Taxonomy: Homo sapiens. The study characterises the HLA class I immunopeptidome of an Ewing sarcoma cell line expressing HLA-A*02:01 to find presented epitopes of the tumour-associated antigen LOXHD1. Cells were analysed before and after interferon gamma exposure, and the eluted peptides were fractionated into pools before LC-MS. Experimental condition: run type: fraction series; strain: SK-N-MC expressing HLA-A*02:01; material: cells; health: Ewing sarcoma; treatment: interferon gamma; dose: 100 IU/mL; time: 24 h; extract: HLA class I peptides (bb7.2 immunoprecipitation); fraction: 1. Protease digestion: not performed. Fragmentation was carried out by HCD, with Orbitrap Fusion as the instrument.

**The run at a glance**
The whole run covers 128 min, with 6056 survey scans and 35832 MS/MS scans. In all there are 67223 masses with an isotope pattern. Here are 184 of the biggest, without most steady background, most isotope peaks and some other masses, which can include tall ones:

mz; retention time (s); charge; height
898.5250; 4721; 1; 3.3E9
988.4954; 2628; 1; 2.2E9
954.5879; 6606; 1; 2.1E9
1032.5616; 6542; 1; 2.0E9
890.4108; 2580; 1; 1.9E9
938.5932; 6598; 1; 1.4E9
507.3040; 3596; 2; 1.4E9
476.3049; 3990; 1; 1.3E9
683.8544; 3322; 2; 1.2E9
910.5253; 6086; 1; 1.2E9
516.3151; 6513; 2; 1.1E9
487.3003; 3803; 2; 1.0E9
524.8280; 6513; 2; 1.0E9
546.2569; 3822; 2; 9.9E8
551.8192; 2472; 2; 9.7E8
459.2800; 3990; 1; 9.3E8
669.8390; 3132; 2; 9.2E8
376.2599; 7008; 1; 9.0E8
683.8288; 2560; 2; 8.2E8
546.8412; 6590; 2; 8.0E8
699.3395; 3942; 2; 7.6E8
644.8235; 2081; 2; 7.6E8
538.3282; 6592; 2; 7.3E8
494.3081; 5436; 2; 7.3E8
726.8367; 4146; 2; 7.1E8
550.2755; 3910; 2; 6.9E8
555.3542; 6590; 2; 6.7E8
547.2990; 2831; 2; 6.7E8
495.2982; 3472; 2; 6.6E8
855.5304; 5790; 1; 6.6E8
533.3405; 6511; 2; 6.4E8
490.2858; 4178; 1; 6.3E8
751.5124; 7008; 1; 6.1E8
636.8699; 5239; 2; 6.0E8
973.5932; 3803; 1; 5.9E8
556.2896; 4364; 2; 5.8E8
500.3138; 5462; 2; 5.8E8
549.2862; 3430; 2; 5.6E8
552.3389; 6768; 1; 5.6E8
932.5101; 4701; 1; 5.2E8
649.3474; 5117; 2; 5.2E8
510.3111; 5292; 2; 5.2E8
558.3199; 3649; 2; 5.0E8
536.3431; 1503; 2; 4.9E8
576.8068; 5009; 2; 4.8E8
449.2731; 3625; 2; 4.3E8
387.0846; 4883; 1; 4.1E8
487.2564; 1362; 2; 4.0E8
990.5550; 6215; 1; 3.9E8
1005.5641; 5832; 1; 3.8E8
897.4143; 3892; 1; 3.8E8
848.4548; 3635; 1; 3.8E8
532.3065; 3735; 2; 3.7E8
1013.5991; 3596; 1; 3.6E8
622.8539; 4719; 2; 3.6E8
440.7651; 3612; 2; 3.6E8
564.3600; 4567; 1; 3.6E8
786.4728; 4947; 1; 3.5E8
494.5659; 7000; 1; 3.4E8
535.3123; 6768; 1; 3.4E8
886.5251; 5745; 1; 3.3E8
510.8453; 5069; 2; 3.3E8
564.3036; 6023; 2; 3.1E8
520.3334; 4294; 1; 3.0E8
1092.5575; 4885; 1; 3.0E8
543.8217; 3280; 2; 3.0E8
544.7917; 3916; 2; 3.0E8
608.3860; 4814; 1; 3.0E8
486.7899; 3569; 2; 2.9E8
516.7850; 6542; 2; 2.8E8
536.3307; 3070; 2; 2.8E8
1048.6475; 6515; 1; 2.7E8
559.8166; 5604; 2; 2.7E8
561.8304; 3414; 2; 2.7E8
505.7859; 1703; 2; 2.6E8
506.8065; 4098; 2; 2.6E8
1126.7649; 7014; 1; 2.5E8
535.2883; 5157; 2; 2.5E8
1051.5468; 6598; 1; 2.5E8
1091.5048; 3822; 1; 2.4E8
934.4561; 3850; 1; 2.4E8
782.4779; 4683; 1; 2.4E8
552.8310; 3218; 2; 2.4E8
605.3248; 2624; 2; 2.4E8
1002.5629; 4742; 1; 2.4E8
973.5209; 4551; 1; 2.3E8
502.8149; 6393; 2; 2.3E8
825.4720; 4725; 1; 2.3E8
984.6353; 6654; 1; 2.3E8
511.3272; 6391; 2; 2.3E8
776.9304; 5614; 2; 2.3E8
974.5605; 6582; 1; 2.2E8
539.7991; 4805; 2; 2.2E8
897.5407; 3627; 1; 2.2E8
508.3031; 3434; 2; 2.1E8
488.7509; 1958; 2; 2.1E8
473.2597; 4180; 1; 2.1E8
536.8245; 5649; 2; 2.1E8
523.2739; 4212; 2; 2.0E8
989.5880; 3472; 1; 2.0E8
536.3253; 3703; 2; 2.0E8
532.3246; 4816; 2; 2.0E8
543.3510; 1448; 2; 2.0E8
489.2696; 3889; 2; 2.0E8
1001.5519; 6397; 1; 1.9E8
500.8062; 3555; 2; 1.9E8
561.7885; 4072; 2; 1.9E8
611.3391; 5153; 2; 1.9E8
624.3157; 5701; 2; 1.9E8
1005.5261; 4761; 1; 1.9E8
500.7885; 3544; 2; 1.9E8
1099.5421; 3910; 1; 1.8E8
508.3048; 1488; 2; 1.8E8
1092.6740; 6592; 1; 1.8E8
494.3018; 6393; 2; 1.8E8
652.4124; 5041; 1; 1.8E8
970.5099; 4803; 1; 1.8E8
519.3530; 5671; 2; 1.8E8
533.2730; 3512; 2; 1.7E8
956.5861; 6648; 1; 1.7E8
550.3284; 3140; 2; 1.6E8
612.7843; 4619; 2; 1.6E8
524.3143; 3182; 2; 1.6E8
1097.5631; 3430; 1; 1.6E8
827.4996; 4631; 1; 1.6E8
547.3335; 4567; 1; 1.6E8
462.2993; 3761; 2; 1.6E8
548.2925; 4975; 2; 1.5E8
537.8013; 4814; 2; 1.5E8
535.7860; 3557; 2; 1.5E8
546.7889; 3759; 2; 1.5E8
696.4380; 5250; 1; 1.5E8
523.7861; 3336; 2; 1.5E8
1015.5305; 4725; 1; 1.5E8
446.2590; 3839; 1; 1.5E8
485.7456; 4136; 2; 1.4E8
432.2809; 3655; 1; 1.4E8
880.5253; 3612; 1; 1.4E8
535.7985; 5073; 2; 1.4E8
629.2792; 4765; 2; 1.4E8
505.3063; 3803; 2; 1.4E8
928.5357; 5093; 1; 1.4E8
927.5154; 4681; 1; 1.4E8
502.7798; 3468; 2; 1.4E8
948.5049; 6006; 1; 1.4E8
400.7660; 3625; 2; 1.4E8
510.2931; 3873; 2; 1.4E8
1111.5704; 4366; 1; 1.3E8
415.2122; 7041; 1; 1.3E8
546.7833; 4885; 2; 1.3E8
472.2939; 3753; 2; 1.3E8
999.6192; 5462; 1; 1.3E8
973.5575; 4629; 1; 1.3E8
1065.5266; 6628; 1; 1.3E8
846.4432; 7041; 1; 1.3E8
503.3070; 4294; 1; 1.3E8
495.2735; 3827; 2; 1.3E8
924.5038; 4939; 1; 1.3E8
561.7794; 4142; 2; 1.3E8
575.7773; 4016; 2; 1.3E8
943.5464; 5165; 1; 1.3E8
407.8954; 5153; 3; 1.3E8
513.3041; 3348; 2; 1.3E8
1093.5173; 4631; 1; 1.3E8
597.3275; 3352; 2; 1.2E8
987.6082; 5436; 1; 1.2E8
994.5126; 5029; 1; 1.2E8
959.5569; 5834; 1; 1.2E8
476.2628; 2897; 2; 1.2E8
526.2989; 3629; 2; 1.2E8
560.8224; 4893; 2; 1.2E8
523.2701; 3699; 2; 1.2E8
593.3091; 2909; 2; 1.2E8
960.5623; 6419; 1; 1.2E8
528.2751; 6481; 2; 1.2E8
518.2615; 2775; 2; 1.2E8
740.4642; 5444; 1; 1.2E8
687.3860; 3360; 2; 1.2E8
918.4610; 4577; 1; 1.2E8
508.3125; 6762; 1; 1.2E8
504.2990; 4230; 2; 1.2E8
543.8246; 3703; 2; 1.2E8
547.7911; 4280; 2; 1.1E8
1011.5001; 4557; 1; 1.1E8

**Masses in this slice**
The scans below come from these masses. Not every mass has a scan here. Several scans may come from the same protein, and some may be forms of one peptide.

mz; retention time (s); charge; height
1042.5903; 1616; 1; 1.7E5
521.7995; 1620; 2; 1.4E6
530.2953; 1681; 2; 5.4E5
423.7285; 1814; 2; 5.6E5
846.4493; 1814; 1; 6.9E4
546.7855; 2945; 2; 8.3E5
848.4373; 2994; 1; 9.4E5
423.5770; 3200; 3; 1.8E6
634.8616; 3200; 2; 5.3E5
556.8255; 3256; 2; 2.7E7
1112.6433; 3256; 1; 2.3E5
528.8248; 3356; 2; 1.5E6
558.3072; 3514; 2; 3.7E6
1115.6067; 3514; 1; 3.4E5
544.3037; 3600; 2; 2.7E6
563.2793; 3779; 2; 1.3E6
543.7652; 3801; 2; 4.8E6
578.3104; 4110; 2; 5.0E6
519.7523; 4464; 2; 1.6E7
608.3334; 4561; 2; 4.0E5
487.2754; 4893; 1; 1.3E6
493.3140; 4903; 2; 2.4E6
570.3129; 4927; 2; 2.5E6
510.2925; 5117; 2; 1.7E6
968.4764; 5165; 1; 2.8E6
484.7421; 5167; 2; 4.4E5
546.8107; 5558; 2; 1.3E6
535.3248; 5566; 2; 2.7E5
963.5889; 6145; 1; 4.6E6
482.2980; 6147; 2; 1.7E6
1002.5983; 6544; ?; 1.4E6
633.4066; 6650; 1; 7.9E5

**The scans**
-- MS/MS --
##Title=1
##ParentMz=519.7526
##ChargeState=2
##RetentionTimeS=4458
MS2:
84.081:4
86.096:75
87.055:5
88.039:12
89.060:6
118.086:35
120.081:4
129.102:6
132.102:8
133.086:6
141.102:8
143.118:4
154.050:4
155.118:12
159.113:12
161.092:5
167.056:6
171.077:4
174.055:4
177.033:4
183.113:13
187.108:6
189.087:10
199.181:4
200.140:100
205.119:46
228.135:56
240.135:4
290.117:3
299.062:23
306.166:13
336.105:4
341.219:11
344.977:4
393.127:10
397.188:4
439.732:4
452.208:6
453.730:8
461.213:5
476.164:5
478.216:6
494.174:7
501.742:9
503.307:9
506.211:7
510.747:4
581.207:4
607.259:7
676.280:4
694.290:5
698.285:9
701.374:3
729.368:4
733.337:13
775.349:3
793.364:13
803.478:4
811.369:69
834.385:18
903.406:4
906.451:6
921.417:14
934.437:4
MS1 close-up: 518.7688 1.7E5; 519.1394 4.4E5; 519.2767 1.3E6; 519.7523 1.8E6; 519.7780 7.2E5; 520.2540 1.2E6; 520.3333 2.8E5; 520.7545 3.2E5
Ranked matches: unidentified

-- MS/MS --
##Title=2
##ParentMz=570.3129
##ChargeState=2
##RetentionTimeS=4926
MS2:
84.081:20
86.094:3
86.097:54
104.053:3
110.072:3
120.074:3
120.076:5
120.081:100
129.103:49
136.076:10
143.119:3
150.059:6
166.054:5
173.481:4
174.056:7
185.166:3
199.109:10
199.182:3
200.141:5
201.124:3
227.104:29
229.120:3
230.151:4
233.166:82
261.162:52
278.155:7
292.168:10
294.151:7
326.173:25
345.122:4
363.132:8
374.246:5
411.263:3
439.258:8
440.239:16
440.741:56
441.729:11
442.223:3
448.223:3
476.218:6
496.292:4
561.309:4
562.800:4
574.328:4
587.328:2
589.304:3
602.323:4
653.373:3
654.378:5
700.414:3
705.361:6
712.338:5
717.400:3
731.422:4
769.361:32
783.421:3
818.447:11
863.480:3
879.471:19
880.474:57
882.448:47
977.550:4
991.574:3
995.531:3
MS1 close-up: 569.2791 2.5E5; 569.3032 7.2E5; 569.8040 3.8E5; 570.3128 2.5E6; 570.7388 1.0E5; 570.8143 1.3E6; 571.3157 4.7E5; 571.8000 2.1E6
Ranked matches:
- FLPEVIYKM, strong
From: Glycerophosphodiester phosphodiesterase 1 (GDE1, Q9NZC3)
Peak identities: [(120.081, "immonium F"), (233.166, "a2"), (86.097, "immonium L/I"), (261.162, "b2"), (227.104, "internal PE"), (326.173, "internal PEV"), (84.081, "immonium K-NH3"), (879.471, "y7"), (440.239, "y7^2"), (199.109, "internal PE-CO"), (136.076, "immonium Y"), (292.168, "internal YK"), (439.258, "internal LPEV"), (278.155, "y2"), (150.059, "y1"), (602.323, "internal PEVIY"), (561.309, "precursor-H2O^2"), (653.373, "y5"), (104.053, "immonium M"), (229.120, "internal EV"), (201.124, "internal EV-CO")]

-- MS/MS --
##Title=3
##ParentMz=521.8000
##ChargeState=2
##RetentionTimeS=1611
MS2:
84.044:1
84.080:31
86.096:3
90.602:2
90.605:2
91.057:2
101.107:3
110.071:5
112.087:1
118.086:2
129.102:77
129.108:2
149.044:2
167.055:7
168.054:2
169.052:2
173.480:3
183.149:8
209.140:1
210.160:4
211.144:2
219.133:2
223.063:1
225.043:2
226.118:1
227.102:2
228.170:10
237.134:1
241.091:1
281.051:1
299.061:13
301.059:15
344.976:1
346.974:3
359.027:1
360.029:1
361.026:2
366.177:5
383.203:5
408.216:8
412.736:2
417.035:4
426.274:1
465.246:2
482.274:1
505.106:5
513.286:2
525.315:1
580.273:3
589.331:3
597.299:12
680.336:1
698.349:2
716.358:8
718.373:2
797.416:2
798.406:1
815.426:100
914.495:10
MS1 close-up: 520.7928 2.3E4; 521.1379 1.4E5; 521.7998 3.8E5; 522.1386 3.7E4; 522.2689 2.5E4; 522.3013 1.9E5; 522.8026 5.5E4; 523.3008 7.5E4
Ranked matches:
- KVPEDRVTV, very strong
From: Adhesion G protein-coupled receptor B1 (ADGRB1, O14514)
Peak identities: [(815.426, "y7"), (84.080, "immonium K-NH3"), (597.299, "internal PEDRV"), (914.495, "y8"), (228.170, "b2"), (408.216, "y7^2"), (210.160, "b2-H2O"), (101.107, "a1"), (589.331, "y5"), (698.349, "internal PEDRVT"), (718.373, "y6"), (211.144, "b2-NH3"), (797.416, "y7-H2O"), (513.286, "precursor-NH3^2"), (118.086, "y1"), (412.736, "b7^2"), (219.133, "y2"), (798.406, "y7-NH3"), (112.087, "immonium R-NH3"), (84.044, "immonium E-H2O")]

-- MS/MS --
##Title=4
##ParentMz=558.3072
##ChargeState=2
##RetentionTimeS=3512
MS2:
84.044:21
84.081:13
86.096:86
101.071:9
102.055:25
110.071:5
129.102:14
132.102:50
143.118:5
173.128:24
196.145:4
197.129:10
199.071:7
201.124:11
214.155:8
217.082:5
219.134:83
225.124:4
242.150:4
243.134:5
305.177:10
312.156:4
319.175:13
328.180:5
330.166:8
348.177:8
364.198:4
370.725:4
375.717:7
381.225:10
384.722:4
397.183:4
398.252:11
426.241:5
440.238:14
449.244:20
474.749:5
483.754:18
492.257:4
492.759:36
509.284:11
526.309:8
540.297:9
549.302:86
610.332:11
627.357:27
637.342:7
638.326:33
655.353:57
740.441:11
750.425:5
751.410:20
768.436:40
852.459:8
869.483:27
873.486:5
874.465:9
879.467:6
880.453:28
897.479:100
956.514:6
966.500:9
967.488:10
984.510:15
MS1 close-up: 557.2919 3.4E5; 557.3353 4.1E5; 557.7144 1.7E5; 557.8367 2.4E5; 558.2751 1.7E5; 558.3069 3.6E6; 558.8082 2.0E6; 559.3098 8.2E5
Ranked matches:
- QLRQELESL, very strong
From: Leucine zipper putative tumor suppressor 1 (LZTS1, Q9Y250)
Peak identities: [(897.479, "b7"), (86.096, "immonium L/I"), (549.302, "precursor-H2O^2"), (219.134, "y2"), (655.353, "b5"), (132.102, "y1"), (768.436, "b6"), (492.759, "b8^2"), (638.326, "b5-NH3"), (880.453, "b7-NH3"), (869.483, "a7"), (627.357, "a5"), (102.055, "immonium E"), (84.044, "immonium E-H2O"), (449.244, "b7^2"), (751.410, "b6-NH3"), (483.754, "b8-H2O^2"), (984.510, "b8"), (440.238, "b7-H2O^2"), (319.175, "b5-H2O^2"), (740.441, "a6"), (509.284, "b4-NH3"), (398.252, "b3"), (201.124, "y2-H2O"), (381.225, "b3-NH3"), (967.488, "b8-NH3"), (874.465, "y7"), (101.071, "a1"), (966.500, "b8-H2O"), (214.155, "a2"), (526.309, "b4"), (330.166, "y3-H2O"), (348.177, "y3"), (637.342, "b5-H2O"), (375.717, "b6-H2O^2"), (199.071, "internal ES-H2O"), (879.467, "b7-H2O"), (956.514, "a8"), (750.425, "b6-H2O"), (328.180, "b5^2"), (243.134, "internal EL"), (217.082, "internal ES"), (242.150, "b2"), (384.722, "b6^2"), (225.124, "b2-NH3")]

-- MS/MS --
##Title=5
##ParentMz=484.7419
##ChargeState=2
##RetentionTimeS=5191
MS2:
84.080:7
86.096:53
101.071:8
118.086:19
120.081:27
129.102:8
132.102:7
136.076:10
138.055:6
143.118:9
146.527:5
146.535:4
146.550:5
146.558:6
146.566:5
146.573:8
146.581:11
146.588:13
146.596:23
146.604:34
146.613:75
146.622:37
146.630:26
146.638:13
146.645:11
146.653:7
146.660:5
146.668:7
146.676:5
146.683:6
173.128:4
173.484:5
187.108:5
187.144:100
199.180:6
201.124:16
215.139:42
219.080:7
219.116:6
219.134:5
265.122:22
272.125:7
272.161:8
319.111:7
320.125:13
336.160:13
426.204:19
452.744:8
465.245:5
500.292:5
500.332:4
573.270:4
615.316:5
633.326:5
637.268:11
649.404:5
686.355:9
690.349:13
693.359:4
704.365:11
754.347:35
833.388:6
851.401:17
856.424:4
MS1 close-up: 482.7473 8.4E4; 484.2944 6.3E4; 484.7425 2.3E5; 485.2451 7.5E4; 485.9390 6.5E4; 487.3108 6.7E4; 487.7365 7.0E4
Ranked matches:
- TLFGDVAM[Oxidation]V, very strong
From: Tyrosine-protein kinase BAZ1B (BAZ1B, Q9UIG0)
Peak identities: [(187.144, "a2"), (86.096, "immonium L/I"), (215.139, "b2"), (754.347, "y7"), (120.081, "immonium F"), (265.122, "y2"), (118.086, "y1"), (851.401, "b8"), (201.124, "y2-CH4SO"), (320.125, "internal FGD"), (336.160, "y3"), (690.349, "y7-CH4SO"), (704.365, "b7"), (686.355, "b7-H2O"), (272.161, "y3-CH4SO"), (452.744, "precursor-CH4SO^2"), (219.080, "internal AM[Oxidation]"), (272.125, "internal GDV"), (833.388, "b8-H2O"), (633.326, "b6"), (615.316, "b6-H2O")]

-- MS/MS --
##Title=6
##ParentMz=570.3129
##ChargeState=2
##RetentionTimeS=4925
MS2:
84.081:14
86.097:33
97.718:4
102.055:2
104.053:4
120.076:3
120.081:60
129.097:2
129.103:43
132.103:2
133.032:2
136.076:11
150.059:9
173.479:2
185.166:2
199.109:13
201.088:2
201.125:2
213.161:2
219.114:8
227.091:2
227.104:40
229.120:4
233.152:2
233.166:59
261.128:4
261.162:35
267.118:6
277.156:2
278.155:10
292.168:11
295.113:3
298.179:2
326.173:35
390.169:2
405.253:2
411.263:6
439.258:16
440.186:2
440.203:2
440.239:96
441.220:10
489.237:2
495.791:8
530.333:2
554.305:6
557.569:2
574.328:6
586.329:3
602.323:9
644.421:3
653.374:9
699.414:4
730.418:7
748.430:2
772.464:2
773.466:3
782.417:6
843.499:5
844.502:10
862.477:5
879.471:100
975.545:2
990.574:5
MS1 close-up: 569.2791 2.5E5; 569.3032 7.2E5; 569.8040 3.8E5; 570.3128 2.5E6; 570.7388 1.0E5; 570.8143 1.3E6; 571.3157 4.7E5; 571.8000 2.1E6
The same precursor as scan 2 and at about the same time. Recurring here: that scan's b2, y1, y2, y5, y7 and y7^2.
Ranked matches:
- FLPEVIYKM, very strong
From: Glycerophosphodiester phosphodiesterase 1 (GDE1, Q9NZC3)
Peak identities: [(879.471, "y7"), (440.239, "y7^2"), (120.081, "immonium F"), (233.166, "a2"), (227.104, "internal PE"), (326.173, "internal PEV"), (261.162, "b2"), (86.097, "immonium L/I"), (439.258, "internal LPEV"), (84.081, "immonium K-NH3"), (199.109, "internal PE-CO"), (292.168, "internal YK"), (136.076, "immonium Y"), (278.155, "y2"), (441.220, "y3"), (653.374, "y5"), (602.323, "internal PEVIY"), (150.059, "y1"), (495.791, "b8^2"), (730.418, "internal PEVIYK"), (554.305, "y4"), (782.417, "y6"), (862.477, "b7"), (990.574, "b8"), (229.120, "internal EV"), (104.053, "immonium M"), (699.414, "b6"), (261.128, "y2-NH3"), (586.329, "b5"), (185.166, "internal VI-CO"), (213.161, "internal VI"), (201.125, "internal EV-CO"), (405.253, "internal IYK"), (102.055, "immonium E"), (277.156, "internal IY")]

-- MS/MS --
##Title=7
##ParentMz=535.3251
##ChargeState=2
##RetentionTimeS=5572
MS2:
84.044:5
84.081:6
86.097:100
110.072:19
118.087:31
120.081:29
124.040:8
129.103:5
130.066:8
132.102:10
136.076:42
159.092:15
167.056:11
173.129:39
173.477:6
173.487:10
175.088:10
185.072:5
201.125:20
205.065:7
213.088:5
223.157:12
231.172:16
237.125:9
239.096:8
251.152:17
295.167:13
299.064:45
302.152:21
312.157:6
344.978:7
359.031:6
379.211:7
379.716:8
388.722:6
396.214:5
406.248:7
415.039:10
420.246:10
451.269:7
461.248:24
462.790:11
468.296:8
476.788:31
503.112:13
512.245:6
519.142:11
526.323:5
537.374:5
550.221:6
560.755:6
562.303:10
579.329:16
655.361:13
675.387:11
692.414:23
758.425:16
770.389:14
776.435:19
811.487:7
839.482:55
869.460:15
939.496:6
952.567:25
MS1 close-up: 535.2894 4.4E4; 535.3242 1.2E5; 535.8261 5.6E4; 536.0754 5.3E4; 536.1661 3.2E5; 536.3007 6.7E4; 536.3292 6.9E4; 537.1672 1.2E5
Ranked matches:
- SILHQLFIV, very strong
From: DCC-interacting protein 13-alpha (APPL1, Q9UKG1)
Peak identities: [(86.097, "immonium L/I"), (839.482, "b7"), (173.129, "a2"), (118.087, "y1"), (476.788, "b8^2"), (120.081, "immonium F"), (952.567, "b8"), (692.414, "b6"), (201.125, "b2"), (110.072, "immonium H"), (251.152, "internal LH"), (579.329, "b5"), (231.172, "y2"), (223.157, "internal LH-CO"), (675.387, "b6-NH3"), (420.246, "b7^2"), (562.303, "b5-NH3"), (451.269, "b4"), (379.211, "internal LHQ"), (811.487, "a7"), (84.044, "immonium Q-NH3"), (526.323, "precursor-H2O^2")]

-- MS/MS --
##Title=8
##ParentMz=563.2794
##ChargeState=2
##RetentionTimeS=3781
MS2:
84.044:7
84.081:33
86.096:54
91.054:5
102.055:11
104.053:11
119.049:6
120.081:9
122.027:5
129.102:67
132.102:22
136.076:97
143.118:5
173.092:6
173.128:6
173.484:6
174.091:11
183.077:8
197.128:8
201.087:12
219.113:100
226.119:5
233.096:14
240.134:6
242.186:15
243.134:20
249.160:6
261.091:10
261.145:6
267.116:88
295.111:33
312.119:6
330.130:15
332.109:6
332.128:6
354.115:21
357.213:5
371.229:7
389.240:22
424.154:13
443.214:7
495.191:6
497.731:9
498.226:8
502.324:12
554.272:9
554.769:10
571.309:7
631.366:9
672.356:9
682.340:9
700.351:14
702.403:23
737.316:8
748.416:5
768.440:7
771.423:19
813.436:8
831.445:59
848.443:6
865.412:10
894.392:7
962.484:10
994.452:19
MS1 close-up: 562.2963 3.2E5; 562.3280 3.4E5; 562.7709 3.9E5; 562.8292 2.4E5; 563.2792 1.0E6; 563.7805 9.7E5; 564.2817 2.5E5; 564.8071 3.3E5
Ranked matches:
- YMEAELKEL, very strong
From: Homologous-pairing protein 2 homolog (PSMC3IP, Q9P2W1)
Peak identities: [(136.076, "immonium Y"), (267.116, "a2"), (831.445, "y7"), (86.096, "immonium L/I"), (84.081, "immonium K-NH3"), (295.111, "b2"), (702.403, "y6"), (132.102, "y1"), (389.240, "y3"), (243.134, "y2-H2O"), (994.452, "b8"), (242.186, "internal LK"), (330.130, "internal EAE"), (233.096, "internal ME-CO"), (424.154, "b3"), (201.087, "internal EA"), (502.324, "y4"), (102.055, "immonium E"), (104.053, "immonium M"), (865.412, "b7"), (962.484, "y8"), (554.769, "precursor-NH3^2"), (261.091, "internal ME"), (631.366, "y5"), (497.731, "b8^2"), (554.272, "precursor-H2O^2"), (737.316, "b6"), (183.077, "internal EA-H2O"), (813.436, "y7-H2O"), (371.229, "y3-H2O"), (443.214, "internal EAEL"), (84.044, "immonium E-H2O"), (173.092, "internal EA-CO"), (312.119, "internal EAE-H2O"), (495.191, "b4"), (261.145, "y2"), (332.128, "internal MEA")]

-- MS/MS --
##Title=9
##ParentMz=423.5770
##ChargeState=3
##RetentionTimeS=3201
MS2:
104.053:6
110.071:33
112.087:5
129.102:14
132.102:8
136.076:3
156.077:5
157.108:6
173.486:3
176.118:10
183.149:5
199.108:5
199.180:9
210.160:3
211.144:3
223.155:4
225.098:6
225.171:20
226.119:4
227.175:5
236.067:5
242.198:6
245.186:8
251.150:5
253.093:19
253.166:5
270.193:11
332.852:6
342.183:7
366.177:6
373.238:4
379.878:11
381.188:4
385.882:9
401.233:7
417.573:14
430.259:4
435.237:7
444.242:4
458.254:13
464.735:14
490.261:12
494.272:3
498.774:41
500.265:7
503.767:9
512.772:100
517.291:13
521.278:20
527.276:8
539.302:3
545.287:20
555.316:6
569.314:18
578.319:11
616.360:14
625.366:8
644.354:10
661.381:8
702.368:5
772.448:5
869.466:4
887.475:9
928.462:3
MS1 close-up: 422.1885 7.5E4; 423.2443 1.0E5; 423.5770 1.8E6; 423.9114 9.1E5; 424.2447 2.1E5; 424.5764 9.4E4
Ranked matches:
- RLMGSVKDHLL, very strong
From: Protein timeless homolog (TIMELESS, Q9UNS1)
Peak identities: [(512.772, "b9^2"), (110.071, "immonium H"), (545.287, "b5"), (253.093, "internal DH"), (569.314, "b10^2"), (417.573, "precursor-H2O^3"), (616.360, "a6"), (517.291, "a5"), (458.254, "b4"), (270.193, "b2"), (644.354, "b6"), (503.767, "b9-H2O^2"), (887.475, "b8"), (527.276, "b5-H2O"), (132.102, "y1"), (625.366, "y5"), (245.186, "y2"), (435.237, "b8-H2O^2"), (500.265, "y9^2"), (401.233, "b3"), (104.053, "immonium M"), (242.198, "a2"), (366.177, "internal DHL"), (225.098, "internal DH-CO"), (112.087, "immonium R-NH3"), (253.166, "b2-NH3"), (227.175, "y2-H2O"), (772.448, "b7"), (251.150, "internal HL"), (430.259, "a4"), (223.155, "internal HL-CO"), (373.238, "a3"), (869.466, "b8-H2O"), (381.188, "internal KDH"), (444.242, "b8^2"), (494.272, "internal KDHL")]

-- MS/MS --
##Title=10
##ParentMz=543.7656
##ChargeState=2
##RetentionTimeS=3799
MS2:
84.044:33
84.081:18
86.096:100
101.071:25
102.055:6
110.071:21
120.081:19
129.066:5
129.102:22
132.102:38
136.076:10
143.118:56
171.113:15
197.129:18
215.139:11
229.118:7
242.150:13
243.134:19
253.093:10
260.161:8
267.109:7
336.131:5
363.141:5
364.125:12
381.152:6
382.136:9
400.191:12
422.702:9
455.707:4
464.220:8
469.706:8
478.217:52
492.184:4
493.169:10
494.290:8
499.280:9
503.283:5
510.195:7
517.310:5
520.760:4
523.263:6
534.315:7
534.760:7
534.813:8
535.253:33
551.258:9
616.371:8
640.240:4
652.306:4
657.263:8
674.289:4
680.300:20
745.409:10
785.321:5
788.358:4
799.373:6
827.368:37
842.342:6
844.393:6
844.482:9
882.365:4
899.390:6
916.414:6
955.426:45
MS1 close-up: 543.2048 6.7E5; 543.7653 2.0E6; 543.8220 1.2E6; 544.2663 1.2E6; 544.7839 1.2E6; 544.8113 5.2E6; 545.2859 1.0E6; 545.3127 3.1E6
Ranked matches:
- GLQDHEFQI, very strong
From: Actin-related protein 8 (ACTR8, Q9H981)
Peak identities: [(86.096, "immonium L/I"), (143.118, "a2"), (478.217, "b8^2"), (955.426, "b8"), (132.102, "y1"), (827.368, "b7"), (535.253, "precursor-NH3^2"), (84.044, "immonium E-H2O"), (101.071, "immonium Q"), (110.071, "immonium H"), (680.300, "b6"), (243.134, "y2-NH3"), (120.081, "immonium F"), (171.113, "b2"), (242.150, "y2-H2O"), (364.125, "internal DHE-H2O"), (253.093, "internal DH"), (551.258, "b5"), (382.136, "internal DHE"), (469.706, "b8-NH3^2"), (260.161, "y2"), (267.109, "internal HE"), (534.760, "precursor-H2O^2"), (510.195, "internal QDHE"), (102.055, "immonium E"), (916.414, "y7"), (899.390, "y7-NH3"), (523.263, "a5"), (381.152, "internal QDH"), (799.373, "a7"), (652.306, "a6"), (788.358, "y6")]

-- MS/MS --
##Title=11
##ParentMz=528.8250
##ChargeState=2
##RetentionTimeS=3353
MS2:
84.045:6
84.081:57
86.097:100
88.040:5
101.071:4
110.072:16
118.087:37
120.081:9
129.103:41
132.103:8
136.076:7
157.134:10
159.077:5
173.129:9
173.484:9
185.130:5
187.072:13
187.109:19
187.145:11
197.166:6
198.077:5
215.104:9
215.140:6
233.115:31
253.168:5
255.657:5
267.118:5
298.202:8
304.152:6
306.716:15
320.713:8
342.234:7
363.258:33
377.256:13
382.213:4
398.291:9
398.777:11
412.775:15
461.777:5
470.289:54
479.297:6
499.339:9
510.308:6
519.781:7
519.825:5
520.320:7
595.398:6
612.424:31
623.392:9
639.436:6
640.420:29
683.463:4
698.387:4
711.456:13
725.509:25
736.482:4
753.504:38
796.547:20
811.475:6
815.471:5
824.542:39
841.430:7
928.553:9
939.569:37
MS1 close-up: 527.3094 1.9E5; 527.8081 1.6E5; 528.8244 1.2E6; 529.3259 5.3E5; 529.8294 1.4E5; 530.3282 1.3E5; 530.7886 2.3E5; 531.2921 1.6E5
Ranked matches:
- KLREIIADV, very strong
From: Kinase D-interacting substrate of 220 kDa (KIDINS220, Q9ULH0)
Peak identities: [(86.097, "immonium L/I"), (84.081, "immonium K-NH3"), (470.289, "b8^2"), (824.542, "b7"), (753.504, "b6"), (118.087, "y1"), (939.569, "b8"), (233.115, "y2"), (612.424, "a5"), (640.420, "b5"), (725.509, "a6"), (796.547, "a7"), (412.775, "b7^2"), (187.072, "internal AD"), (377.256, "b6^2"), (157.134, "internal IA-CO"), (623.392, "b5-NH3"), (928.553, "y8"), (215.104, "y2-H2O"), (398.291, "b3"), (320.713, "b5^2"), (520.320, "precursor-NH3^2"), (84.045, "immonium E-H2O"), (510.308, "b4-NH3"), (304.152, "y3"), (461.777, "b8-NH3^2"), (519.825, "precursor-H2O^2"), (185.130, "internal IA"), (815.471, "y7"), (159.077, "internal AD-CO"), (255.657, "b4-NH3^2"), (88.040, "immonium D"), (736.482, "b6-NH3")]

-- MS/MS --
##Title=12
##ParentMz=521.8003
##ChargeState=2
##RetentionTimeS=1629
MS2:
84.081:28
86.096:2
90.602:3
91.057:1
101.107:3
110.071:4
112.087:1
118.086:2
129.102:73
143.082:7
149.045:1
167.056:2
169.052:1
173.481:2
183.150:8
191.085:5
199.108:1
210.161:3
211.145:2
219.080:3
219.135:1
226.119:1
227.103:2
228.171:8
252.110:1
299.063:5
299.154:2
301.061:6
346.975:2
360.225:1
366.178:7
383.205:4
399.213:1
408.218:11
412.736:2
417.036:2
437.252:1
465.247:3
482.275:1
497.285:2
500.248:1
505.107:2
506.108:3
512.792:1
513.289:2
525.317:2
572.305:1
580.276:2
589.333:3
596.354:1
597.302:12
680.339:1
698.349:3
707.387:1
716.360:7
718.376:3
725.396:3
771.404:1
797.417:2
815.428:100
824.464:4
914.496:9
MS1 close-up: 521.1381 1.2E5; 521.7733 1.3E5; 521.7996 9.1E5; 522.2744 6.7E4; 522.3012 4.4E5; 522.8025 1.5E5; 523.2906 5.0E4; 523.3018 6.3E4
Same precursor as scan 3 and at about the same time. Recurring here: scan 3's b7^2, y1, y2, y5, y6, y7, y7^2 and y8.
Ranked matches:
- KVPEDRVTV, very strong
From: Adhesion G protein-coupled receptor B1 (ADGRB1, O14514)
Peak identities: [(815.428, "y7"), (84.081, "immonium K-NH3"), (597.302, "internal PEDRV"), (408.218, "y7^2"), (914.496, "y8"), (228.171, "b2"), (824.464, "b7"), (101.107, "a1"), (718.376, "y6"), (210.161, "b2-H2O"), (589.333, "y5"), (698.349, "internal PEDRVT"), (725.396, "b6"), (797.417, "y7-H2O"), (227.103, "internal PE"), (412.736, "b7^2"), (513.289, "precursor-NH3^2"), (211.145, "b2-NH3"), (118.086, "y1"), (219.135, "y2"), (199.108, "internal PE-CO"), (112.087, "immonium R-NH3"), (572.305, "y5-NH3"), (512.792, "precursor-H2O^2"), (399.213, "y7-H2O^2"), (500.248, "internal EDRV"), (707.387, "b6-H2O")]

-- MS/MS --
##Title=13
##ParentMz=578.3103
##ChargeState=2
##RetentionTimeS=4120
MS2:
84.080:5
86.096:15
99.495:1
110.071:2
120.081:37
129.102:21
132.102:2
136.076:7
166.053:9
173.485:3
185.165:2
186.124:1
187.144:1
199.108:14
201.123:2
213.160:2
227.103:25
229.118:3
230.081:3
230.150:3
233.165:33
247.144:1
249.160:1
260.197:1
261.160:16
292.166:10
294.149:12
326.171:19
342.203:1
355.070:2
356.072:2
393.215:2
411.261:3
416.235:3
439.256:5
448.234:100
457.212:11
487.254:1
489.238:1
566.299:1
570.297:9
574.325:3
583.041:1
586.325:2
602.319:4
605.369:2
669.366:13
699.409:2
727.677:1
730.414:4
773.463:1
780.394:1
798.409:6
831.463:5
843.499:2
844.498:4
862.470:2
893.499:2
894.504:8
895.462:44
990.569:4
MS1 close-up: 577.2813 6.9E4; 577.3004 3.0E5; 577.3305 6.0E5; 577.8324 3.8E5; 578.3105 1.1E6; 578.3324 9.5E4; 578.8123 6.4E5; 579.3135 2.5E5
Compared with scan 2, this peptide measures about 15.99 Da heavier. Shared peaks include that scan's b2. Shifted by that mass, divided by the ion's charge: that scan's y1 to 166.053, y2 to 294.149, y5 to 669.366, y7 to 895.462, y7^2 to 448.234.
Ranked matches:
- FLPEVIYKM[Oxidation], very strong
From: Glycerophosphodiester phosphodiesterase 1 (GDE1, Q9NZC3)
Peak identities: [(448.234, "y7^2"), (895.462, "y7"), (120.081, "immonium F"), (233.165, "a2"), (227.103, "internal PE"), (326.171, "internal PEV"), (261.160, "b2"), (86.096, "immonium L/I"), (199.108, "internal PE-CO"), (669.366, "y5"), (294.149, "y2"), (457.212, "y3"), (292.166, "internal YK"), (570.297, "y4"), (166.053, "y1"), (136.076, "immonium Y"), (798.409, "y6"), (439.256, "internal LPEV"), (831.463, "y7-CH4SO"), (84.080, "immonium K-NH3"), (990.569, "b8"), (602.319, "internal PEVIY"), (730.414, "internal PEVIYK"), (229.118, "internal EV"), (230.150, "y2-CH4SO"), (416.235, "y7-CH4SO^2"), (586.325, "b5"), (201.123, "internal EV-CO"), (393.215, "y3-CH4SO"), (862.470, "b7"), (605.369, "y5-CH4SO"), (699.409, "b6"), (213.160, "internal VI"), (185.165, "internal VI-CO"), (342.203, "internal EVI"), (780.394, "y6-H2O"), (487.254, "b4")]

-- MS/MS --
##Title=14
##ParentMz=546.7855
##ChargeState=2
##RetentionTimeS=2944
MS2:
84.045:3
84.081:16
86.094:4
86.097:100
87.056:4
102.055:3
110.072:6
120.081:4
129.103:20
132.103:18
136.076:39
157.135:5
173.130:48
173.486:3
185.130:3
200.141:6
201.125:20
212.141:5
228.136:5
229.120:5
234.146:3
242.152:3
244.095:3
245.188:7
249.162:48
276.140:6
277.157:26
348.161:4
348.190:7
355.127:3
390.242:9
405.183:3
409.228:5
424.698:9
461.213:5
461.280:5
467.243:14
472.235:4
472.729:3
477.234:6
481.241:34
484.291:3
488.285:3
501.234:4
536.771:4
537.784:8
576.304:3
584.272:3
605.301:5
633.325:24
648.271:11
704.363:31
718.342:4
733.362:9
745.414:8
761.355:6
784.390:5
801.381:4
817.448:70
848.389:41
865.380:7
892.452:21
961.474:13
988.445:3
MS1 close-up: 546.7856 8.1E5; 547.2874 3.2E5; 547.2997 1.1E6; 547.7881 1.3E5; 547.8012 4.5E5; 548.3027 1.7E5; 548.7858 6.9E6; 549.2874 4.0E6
Ranked matches:
- SLM[Oxidation]KEQDLL, very strong
From: Leucine zipper putative tumor suppressor 1 (LZTS1, Q9Y250)
Peak identities: [(86.097, "immonium L/I"), (173.130, "a2"), (848.389, "b7"), (481.241, "b8^2"), (892.452, "y7"), (201.125, "b2"), (132.103, "y1"), (84.081, "immonium K-NH3"), (961.474, "b8"), (424.698, "b7^2"), (733.362, "b6"), (745.414, "y6"), (537.784, "precursor-H2O^2"), (245.188, "y2"), (276.140, "internal M[Oxidation]K"), (784.390, "b7-CH4SO"), (229.120, "internal DL"), (605.301, "b5"), (348.161, "b3"), (501.234, "internal KEQD"), (472.235, "b8-H2O^2"), (84.045, "immonium E-H2O"), (102.055, "immonium E"), (244.095, "internal QD"), (472.729, "b8-NH3^2"), (405.183, "internal M[Oxidation]KE")]

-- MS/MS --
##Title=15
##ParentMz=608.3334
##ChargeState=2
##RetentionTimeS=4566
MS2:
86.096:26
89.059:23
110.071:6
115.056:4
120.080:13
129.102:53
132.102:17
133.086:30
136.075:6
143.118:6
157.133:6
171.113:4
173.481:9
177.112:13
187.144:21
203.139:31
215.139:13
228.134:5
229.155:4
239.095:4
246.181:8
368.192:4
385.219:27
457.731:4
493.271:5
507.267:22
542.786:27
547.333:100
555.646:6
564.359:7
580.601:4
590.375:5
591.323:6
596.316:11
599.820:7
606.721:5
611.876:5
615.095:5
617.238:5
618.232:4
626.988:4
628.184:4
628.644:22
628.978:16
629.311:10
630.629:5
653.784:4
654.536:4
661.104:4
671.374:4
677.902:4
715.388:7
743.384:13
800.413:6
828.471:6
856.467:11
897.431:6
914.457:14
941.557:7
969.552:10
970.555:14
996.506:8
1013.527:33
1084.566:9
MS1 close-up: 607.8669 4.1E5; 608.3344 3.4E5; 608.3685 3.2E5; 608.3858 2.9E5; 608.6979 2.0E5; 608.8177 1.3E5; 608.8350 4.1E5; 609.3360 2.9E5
Ranked matches:
- TLLNTQENVAL, very strong
From: Mitoferrin-1 (SLC25A37, Q9NYZ2)
Peak identities: [(1013.527, "b9"), (203.139, "y2"), (86.096, "immonium L/I"), (187.144, "a2"), (132.102, "y1"), (914.457, "b8"), (215.139, "b2"), (1084.566, "b10"), (996.506, "b9-NH3"), (599.820, "precursor-NH3^2"), (800.413, "b7"), (897.431, "b8-NH3"), (671.374, "b6")]
Further peaks fit a co-eluting peptide: RLDPNFLLKV (2+, m/z 607.87): y2 246.181, b3 385.219, b5 596.316, b6 743.384, b7 856.467, b8 969.552

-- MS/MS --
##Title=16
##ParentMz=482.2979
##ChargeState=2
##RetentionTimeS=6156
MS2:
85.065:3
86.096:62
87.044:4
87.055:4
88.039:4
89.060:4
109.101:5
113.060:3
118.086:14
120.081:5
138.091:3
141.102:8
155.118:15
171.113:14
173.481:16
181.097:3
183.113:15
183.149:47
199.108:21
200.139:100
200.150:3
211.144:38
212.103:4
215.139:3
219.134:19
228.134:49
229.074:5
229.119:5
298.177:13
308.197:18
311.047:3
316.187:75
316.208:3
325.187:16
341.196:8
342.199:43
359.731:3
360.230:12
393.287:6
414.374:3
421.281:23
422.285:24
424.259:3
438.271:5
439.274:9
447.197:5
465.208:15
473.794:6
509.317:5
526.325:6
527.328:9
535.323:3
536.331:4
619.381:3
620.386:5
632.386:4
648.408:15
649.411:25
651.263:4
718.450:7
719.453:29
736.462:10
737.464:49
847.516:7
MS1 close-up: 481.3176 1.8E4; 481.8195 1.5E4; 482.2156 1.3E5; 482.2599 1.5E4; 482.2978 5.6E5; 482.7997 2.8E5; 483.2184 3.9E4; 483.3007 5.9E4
Ranked matches:
- NLPLPIPTV, very strong
From: Vacuolar protein sorting-associated protein 37A (VPS37A, Q8NEZ2)
Peak identities: [(200.139, "a2"), (316.187, "y3"), (86.096, "immonium L/I"), (228.134, "b2"), (183.149, "internal LP-CO"), (211.144, "internal LP"), (421.281, "internal LPLP"), (199.108, "internal PT"), (219.134, "y2"), (308.197, "internal PLP"), (325.187, "b3"), (648.408, "b6"), (171.113, "internal PT-CO"), (118.086, "y1"), (298.177, "y3-H2O"), (736.462, "y7"), (718.450, "y7-H2O"), (526.325, "y5"), (438.271, "b4"), (87.055, "a1"), (619.381, "internal PLPIPT"), (181.097, "internal PT-H2O"), (535.323, "b5")]

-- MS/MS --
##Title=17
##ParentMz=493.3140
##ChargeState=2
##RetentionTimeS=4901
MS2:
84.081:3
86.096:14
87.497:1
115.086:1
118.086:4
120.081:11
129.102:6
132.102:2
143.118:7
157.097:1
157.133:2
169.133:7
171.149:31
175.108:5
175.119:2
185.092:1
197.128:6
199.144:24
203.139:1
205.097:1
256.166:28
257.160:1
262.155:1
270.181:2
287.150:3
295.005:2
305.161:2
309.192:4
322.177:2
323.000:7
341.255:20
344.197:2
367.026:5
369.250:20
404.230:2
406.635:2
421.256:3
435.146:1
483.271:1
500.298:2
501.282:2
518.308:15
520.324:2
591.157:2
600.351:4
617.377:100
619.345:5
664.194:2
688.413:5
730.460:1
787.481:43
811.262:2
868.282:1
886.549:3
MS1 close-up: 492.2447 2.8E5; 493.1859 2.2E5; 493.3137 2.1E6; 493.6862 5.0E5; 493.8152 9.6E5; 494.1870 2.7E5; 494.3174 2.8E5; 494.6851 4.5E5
Ranked matches:
- VVGIPVFRV, very strong
From: U6 snRNA (guanine-N(2))-methyltransferase THUMPD2 (THUMPD2, Q9BTF0)
Peak identities: [(617.377, "y5"), (787.481, "y7"), (171.149, "a2"), (256.166, "b3"), (199.144, "b2"), (369.250, "b4"), (341.255, "a4"), (86.096, "immonium L/I"), (120.081, "immonium F"), (169.133, "internal PV-CO"), (197.128, "internal PV"), (129.102, "internal VG-CO"), (600.351, "y5-NH3"), (309.192, "y5^2"), (118.086, "y1"), (421.256, "y3"), (886.549, "y8"), (404.230, "y3-NH3"), (520.324, "y4"), (270.181, "internal VGI"), (344.197, "internal PVF"), (500.298, "internal PVFR"), (257.160, "y2-NH3"), (157.097, "internal VG"), (730.460, "y6")]

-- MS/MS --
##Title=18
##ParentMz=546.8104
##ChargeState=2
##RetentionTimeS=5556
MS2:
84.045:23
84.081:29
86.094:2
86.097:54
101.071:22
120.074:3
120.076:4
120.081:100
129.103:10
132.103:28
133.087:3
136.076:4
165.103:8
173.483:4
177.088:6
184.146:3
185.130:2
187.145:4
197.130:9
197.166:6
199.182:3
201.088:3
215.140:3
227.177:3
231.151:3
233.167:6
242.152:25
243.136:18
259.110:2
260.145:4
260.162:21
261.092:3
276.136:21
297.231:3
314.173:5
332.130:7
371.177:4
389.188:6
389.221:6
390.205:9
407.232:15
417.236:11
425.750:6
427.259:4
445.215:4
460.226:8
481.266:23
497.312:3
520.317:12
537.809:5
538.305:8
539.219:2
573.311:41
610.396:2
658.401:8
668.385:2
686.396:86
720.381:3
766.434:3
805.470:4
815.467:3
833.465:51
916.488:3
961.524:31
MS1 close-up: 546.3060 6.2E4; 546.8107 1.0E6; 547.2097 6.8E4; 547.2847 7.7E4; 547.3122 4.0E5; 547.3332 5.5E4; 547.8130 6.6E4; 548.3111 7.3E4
Ranked matches:
- KMEALLFQL, very strong
From: Protein timeless homolog (TIMELESS, Q9UNS1)
Peak identities: [(120.081, "immonium F"), (686.396, "b6"), (86.097, "immonium L/I"), (833.465, "b7"), (573.311, "b5"), (961.524, "b8"), (84.081, "immonium K-NH3"), (132.103, "y1"), (242.152, "y2-H2O"), (481.266, "b8^2"), (84.045, "immonium E-H2O"), (101.071, "immonium Q"), (276.136, "internal FQ"), (260.162, "y2"), (243.136, "y2-NH3"), (407.232, "y3"), (520.317, "y4"), (417.236, "b7^2"), (390.205, "y3-NH3"), (460.226, "b4"), (538.305, "precursor-NH3^2"), (658.401, "a6"), (332.130, "internal MEA"), (389.188, "b3"), (389.221, "y3-H2O"), (537.809, "precursor-H2O^2"), (314.173, "internal EAL"), (260.145, "b2"), (445.215, "internal MEAL"), (427.259, "internal EALL"), (805.470, "a7"), (371.177, "b3-H2O"), (815.467, "y7-H2O"), (201.088, "internal EA"), (227.177, "internal LL"), (261.092, "internal ME"), (199.182, "internal LL-CO"), (185.130, "internal AL"), (668.385, "b6-H2O")]

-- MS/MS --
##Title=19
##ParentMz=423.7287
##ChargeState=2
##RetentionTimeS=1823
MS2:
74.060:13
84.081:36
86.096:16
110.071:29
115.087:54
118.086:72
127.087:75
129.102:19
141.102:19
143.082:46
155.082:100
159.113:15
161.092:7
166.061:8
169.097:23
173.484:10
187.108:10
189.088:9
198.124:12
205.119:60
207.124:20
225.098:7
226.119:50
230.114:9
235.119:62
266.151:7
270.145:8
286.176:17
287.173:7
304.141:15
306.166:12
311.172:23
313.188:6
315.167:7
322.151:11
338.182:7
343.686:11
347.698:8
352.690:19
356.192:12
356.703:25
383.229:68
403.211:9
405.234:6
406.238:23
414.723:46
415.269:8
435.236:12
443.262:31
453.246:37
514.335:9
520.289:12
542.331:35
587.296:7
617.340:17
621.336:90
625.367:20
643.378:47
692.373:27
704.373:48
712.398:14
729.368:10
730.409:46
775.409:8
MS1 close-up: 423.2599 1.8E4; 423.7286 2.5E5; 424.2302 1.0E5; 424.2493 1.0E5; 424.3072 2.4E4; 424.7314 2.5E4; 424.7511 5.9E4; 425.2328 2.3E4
Ranked matches:
- AASPHPPAV, very strong
From: Ventral anterior homeobox 1 (VAX1, Q5SQQ9)
Peak identities: [(118.086, "y1"), (383.229, "y4"), (115.087, "a2"), (704.373, "y7"), (414.723, "precursor-H2O^2"), (143.082, "b2"), (110.071, "immonium H"), (352.690, "y7^2"), (286.176, "y3"), (617.340, "y6"), (304.141, "internal SPH-H2O"), (520.289, "y5"), (322.151, "internal SPH"), (343.686, "y7-H2O^2"), (729.368, "b8"), (403.211, "internal HPPA"), (230.114, "b3"), (775.409, "y8"), (266.151, "internal PPA")]

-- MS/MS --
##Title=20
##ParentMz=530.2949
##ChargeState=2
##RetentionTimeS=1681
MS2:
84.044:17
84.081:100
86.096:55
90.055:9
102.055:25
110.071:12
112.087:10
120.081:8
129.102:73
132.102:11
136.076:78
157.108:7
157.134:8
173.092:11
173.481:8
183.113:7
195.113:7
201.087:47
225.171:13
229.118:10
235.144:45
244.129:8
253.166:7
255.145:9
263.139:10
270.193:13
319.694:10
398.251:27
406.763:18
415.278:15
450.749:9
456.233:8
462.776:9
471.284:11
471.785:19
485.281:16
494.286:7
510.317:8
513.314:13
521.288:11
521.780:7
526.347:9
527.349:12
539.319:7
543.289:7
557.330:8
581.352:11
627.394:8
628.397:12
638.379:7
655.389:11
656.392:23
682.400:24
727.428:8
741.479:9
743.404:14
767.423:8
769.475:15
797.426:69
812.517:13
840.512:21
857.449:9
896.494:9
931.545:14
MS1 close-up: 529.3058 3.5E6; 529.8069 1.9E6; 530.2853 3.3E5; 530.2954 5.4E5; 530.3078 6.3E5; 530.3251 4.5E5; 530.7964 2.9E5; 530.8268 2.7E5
Ranked matches:
- RLKDTENAI, strong
From: Dynamin-like GTPase OPA1, mitochondrial (OPA1, O60313)
Peak identities: [(84.081, "immonium K-NH3"), (86.096, "immonium L/I"), (102.055, "immonium E"), (84.044, "immonium E-H2O"), (743.404, "b6"), (270.193, "b2"), (513.314, "b4"), (132.102, "y1"), (521.288, "precursor-H2O^2"), (112.087, "immonium R-NH3"), (857.449, "b7"), (456.233, "b8-NH3^2"), (521.780, "precursor-NH3^2"), (253.166, "b2-NH3")]
Further peaks fit a co-eluting peptide: YVDTAVRHV (2+, m/z 530.29): y2 255.145, b2 263.139, y4 510.317, y5 581.352, y6 682.400, y7 797.426, y8 896.494

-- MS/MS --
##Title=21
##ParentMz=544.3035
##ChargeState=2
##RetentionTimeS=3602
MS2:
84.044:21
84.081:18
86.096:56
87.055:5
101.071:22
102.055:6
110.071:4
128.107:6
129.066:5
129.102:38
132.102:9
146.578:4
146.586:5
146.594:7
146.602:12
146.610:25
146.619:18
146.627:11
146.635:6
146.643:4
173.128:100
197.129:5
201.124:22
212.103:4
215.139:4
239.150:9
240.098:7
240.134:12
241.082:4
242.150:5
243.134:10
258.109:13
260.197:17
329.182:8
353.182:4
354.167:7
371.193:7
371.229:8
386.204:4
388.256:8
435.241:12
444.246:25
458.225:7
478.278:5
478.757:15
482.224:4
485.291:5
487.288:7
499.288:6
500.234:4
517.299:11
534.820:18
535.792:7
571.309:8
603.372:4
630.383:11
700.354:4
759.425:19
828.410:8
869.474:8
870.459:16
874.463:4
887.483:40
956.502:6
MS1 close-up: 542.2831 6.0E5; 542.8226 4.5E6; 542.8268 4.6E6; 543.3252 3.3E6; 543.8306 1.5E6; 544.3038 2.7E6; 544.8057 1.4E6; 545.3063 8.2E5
Ranked matches:
- SIQELEQKL, very strong
From: Leucine zipper putative tumor suppressor 1 (LZTS1, Q9Y250)
Peak identities: [(173.128, "a2"), (86.096, "immonium L/I"), (887.483, "y7"), (444.246, "y7^2"), (201.124, "b2"), (101.071, "immonium Q"), (84.044, "immonium E-H2O"), (759.425, "y6"), (84.081, "immonium K-NH3"), (260.197, "y2"), (870.459, "y7-NH3"), (478.757, "b8^2"), (258.109, "internal QE"), (435.241, "y7-H2O^2"), (517.299, "y4"), (630.383, "y5"), (243.134, "internal EL"), (132.102, "y1"), (828.410, "b7"), (388.256, "y3"), (571.309, "b5"), (371.229, "y3-NH3"), (869.474, "y7-H2O"), (329.182, "b3"), (458.225, "b4"), (371.193, "internal IQE"), (240.098, "internal QE-H2O"), (535.792, "precursor-NH3^2"), (499.288, "y4-H2O"), (956.502, "b8"), (102.055, "immonium E"), (242.150, "internal IQ"), (215.139, "internal EL-CO"), (386.204, "internal EQK"), (353.182, "internal IQE-H2O"), (700.354, "b6"), (500.234, "internal QELE")]

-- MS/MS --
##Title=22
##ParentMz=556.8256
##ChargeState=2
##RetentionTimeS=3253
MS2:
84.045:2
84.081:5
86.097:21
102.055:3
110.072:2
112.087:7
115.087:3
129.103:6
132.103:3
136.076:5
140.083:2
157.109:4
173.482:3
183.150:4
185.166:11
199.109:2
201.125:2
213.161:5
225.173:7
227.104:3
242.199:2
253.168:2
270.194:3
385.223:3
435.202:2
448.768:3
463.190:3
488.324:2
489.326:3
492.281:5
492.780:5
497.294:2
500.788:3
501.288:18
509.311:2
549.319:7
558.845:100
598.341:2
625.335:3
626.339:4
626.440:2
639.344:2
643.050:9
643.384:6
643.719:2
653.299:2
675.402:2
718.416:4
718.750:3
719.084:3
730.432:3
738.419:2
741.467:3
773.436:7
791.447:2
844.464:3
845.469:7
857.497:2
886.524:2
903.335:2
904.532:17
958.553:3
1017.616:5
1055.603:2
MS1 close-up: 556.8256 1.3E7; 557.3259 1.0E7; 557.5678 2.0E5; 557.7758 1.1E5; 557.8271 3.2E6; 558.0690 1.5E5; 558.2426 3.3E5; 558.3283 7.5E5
Ranked matches:
- RLPEELRSL, strong
From: Tyrosine-protein kinase BAZ1B (BAZ1B, Q9UIG0)
Peak identities: [(86.097, "immonium L/I"), (112.087, "immonium R-NH3"), (132.103, "y1"), (102.055, "immonium E"), (270.194, "b2"), (625.335, "b5"), (253.168, "b2-NH3"), (84.045, "immonium E-H2O"), (488.324, "y4"), (738.419, "b6"), (201.125, "y2-H2O"), (242.199, "a2")]

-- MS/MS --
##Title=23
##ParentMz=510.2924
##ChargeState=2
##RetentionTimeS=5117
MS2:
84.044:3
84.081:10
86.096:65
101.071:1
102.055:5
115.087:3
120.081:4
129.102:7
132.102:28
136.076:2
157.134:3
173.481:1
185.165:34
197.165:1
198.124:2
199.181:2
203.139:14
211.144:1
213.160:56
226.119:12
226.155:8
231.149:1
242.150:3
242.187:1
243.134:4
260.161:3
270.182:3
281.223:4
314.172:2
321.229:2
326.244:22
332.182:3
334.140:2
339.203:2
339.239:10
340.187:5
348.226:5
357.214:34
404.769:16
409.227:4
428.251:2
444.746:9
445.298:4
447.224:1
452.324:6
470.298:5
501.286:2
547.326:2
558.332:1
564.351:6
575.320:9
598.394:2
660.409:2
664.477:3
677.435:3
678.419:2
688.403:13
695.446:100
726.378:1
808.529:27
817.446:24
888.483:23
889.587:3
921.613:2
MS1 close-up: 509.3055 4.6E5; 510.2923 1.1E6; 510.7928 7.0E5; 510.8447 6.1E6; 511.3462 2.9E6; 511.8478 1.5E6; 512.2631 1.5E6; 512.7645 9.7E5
Ranked matches:
- KLDAFIEAL, very strong
From: Dynamin-like GTPase OPA1, mitochondrial (OPA1, O60313)
Peak identities: [(86.096, "immonium L/I"), (357.214, "b3"), (132.102, "y1"), (817.446, "b7"), (888.483, "b8"), (203.139, "y2"), (688.403, "b6"), (84.081, "immonium K-NH3"), (575.320, "b5"), (444.746, "b8^2"), (102.055, "immonium E"), (340.187, "b3-NH3"), (120.081, "immonium F"), (409.227, "b7^2"), (84.044, "immonium E-H2O"), (332.182, "y3"), (334.140, "internal DAF"), (314.172, "y3-H2O"), (428.251, "b4"), (547.326, "a5"), (501.286, "precursor-H2O^2"), (339.203, "b3-H2O"), (660.409, "a6"), (447.224, "internal LDAF"), (242.187, "b2")]
Further peaks fit a co-eluting peptide: VLIPKLPQL (2+, m/z 510.84): b2 213.160, y2 260.161, b3 326.244, y4 470.298, y5 598.394, b6 664.477, y6 695.446, y7 808.529, b8 889.587, y8 921.613

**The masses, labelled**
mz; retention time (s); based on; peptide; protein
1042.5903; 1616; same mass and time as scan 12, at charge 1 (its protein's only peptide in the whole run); KVPEDRVTV; ADGRB1 (rests on one peptide)
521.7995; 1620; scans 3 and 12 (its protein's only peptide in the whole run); KVPEDRVTV; ADGRB1 (rests on one peptide)
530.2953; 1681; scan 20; RLKDTENAI; OPA1
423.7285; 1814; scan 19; AASPHPPAV; VAX1
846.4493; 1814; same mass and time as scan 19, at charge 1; AASPHPPAV; VAX1
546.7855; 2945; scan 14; SLM[Oxidation]KEQDLL; LZTS1
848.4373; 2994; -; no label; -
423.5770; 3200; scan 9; RLMGSVKDHLL; TIMELESS
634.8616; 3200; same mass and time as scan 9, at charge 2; RLMGSVKDHLL; TIMELESS
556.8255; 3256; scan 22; RLPEELRSL; BAZ1B
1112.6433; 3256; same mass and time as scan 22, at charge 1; RLPEELRSL; BAZ1B
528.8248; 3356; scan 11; KLREIIADV; KIDINS220
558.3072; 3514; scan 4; QLRQELESL; LZTS1
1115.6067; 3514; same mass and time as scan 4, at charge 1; QLRQELESL; LZTS1
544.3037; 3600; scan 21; SIQELEQKL; LZTS1
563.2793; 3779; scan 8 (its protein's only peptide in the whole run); YMEAELKEL; PSMC3IP (rests on one peptide)
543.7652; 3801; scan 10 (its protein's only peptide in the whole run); GLQDHEFQI; ACTR8 (rests on one peptide)
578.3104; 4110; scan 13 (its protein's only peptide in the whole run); FLPEVIYKM[Oxidation]; GDE1 (rests on one peptide)
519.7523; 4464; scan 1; no label; -
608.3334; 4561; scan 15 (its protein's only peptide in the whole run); TLLNTQENVAL; SLC25A37 (rests on one peptide)
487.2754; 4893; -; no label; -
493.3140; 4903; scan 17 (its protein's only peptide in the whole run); VVGIPVFRV; THUMPD2 (rests on one peptide)
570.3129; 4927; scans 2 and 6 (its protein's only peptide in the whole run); FLPEVIYKM; GDE1 (rests on one peptide)
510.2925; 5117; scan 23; KLDAFIEAL; OPA1
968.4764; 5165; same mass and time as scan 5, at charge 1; TLFGDVAM[Oxidation]V; BAZ1B
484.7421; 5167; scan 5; TLFGDVAM[Oxidation]V; BAZ1B
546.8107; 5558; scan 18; KMEALLFQL; TIMELESS
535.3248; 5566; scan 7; SILHQLFIV; APPL1
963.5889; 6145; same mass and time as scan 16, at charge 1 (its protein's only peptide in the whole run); NLPLPIPTV; VPS37A (rests on one peptide)
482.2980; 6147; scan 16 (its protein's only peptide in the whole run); NLPLPIPTV; VPS37A (rests on one peptide)
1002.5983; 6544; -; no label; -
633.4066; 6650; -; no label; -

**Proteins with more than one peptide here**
- Scans 4, 14 and 21: 3 peptides of Leucine zipper putative tumor suppressor 1 (LZTS1, Q9Y250). These scans cover residues 262-270 and 344-359 of its 596 residues.
- Scans 5 and 22: 2 peptides of Tyrosine-protein kinase BAZ1B (BAZ1B, Q9UIG0). These scans cover residues 513-521 and 605-613 of its 1483 residues.
- Scans 9 and 18: 2 peptides of Protein timeless homolog (TIMELESS, Q9UNS1). These scans cover residues 356-366 and 737-745 of its 1208 residues.
- Scans 20 and 23: 2 peptides of Dynamin-like GTPase OPA1, mitochondrial (OPA1, O60313). These scans cover residues 755-763 and 948-956 of its 960 residues.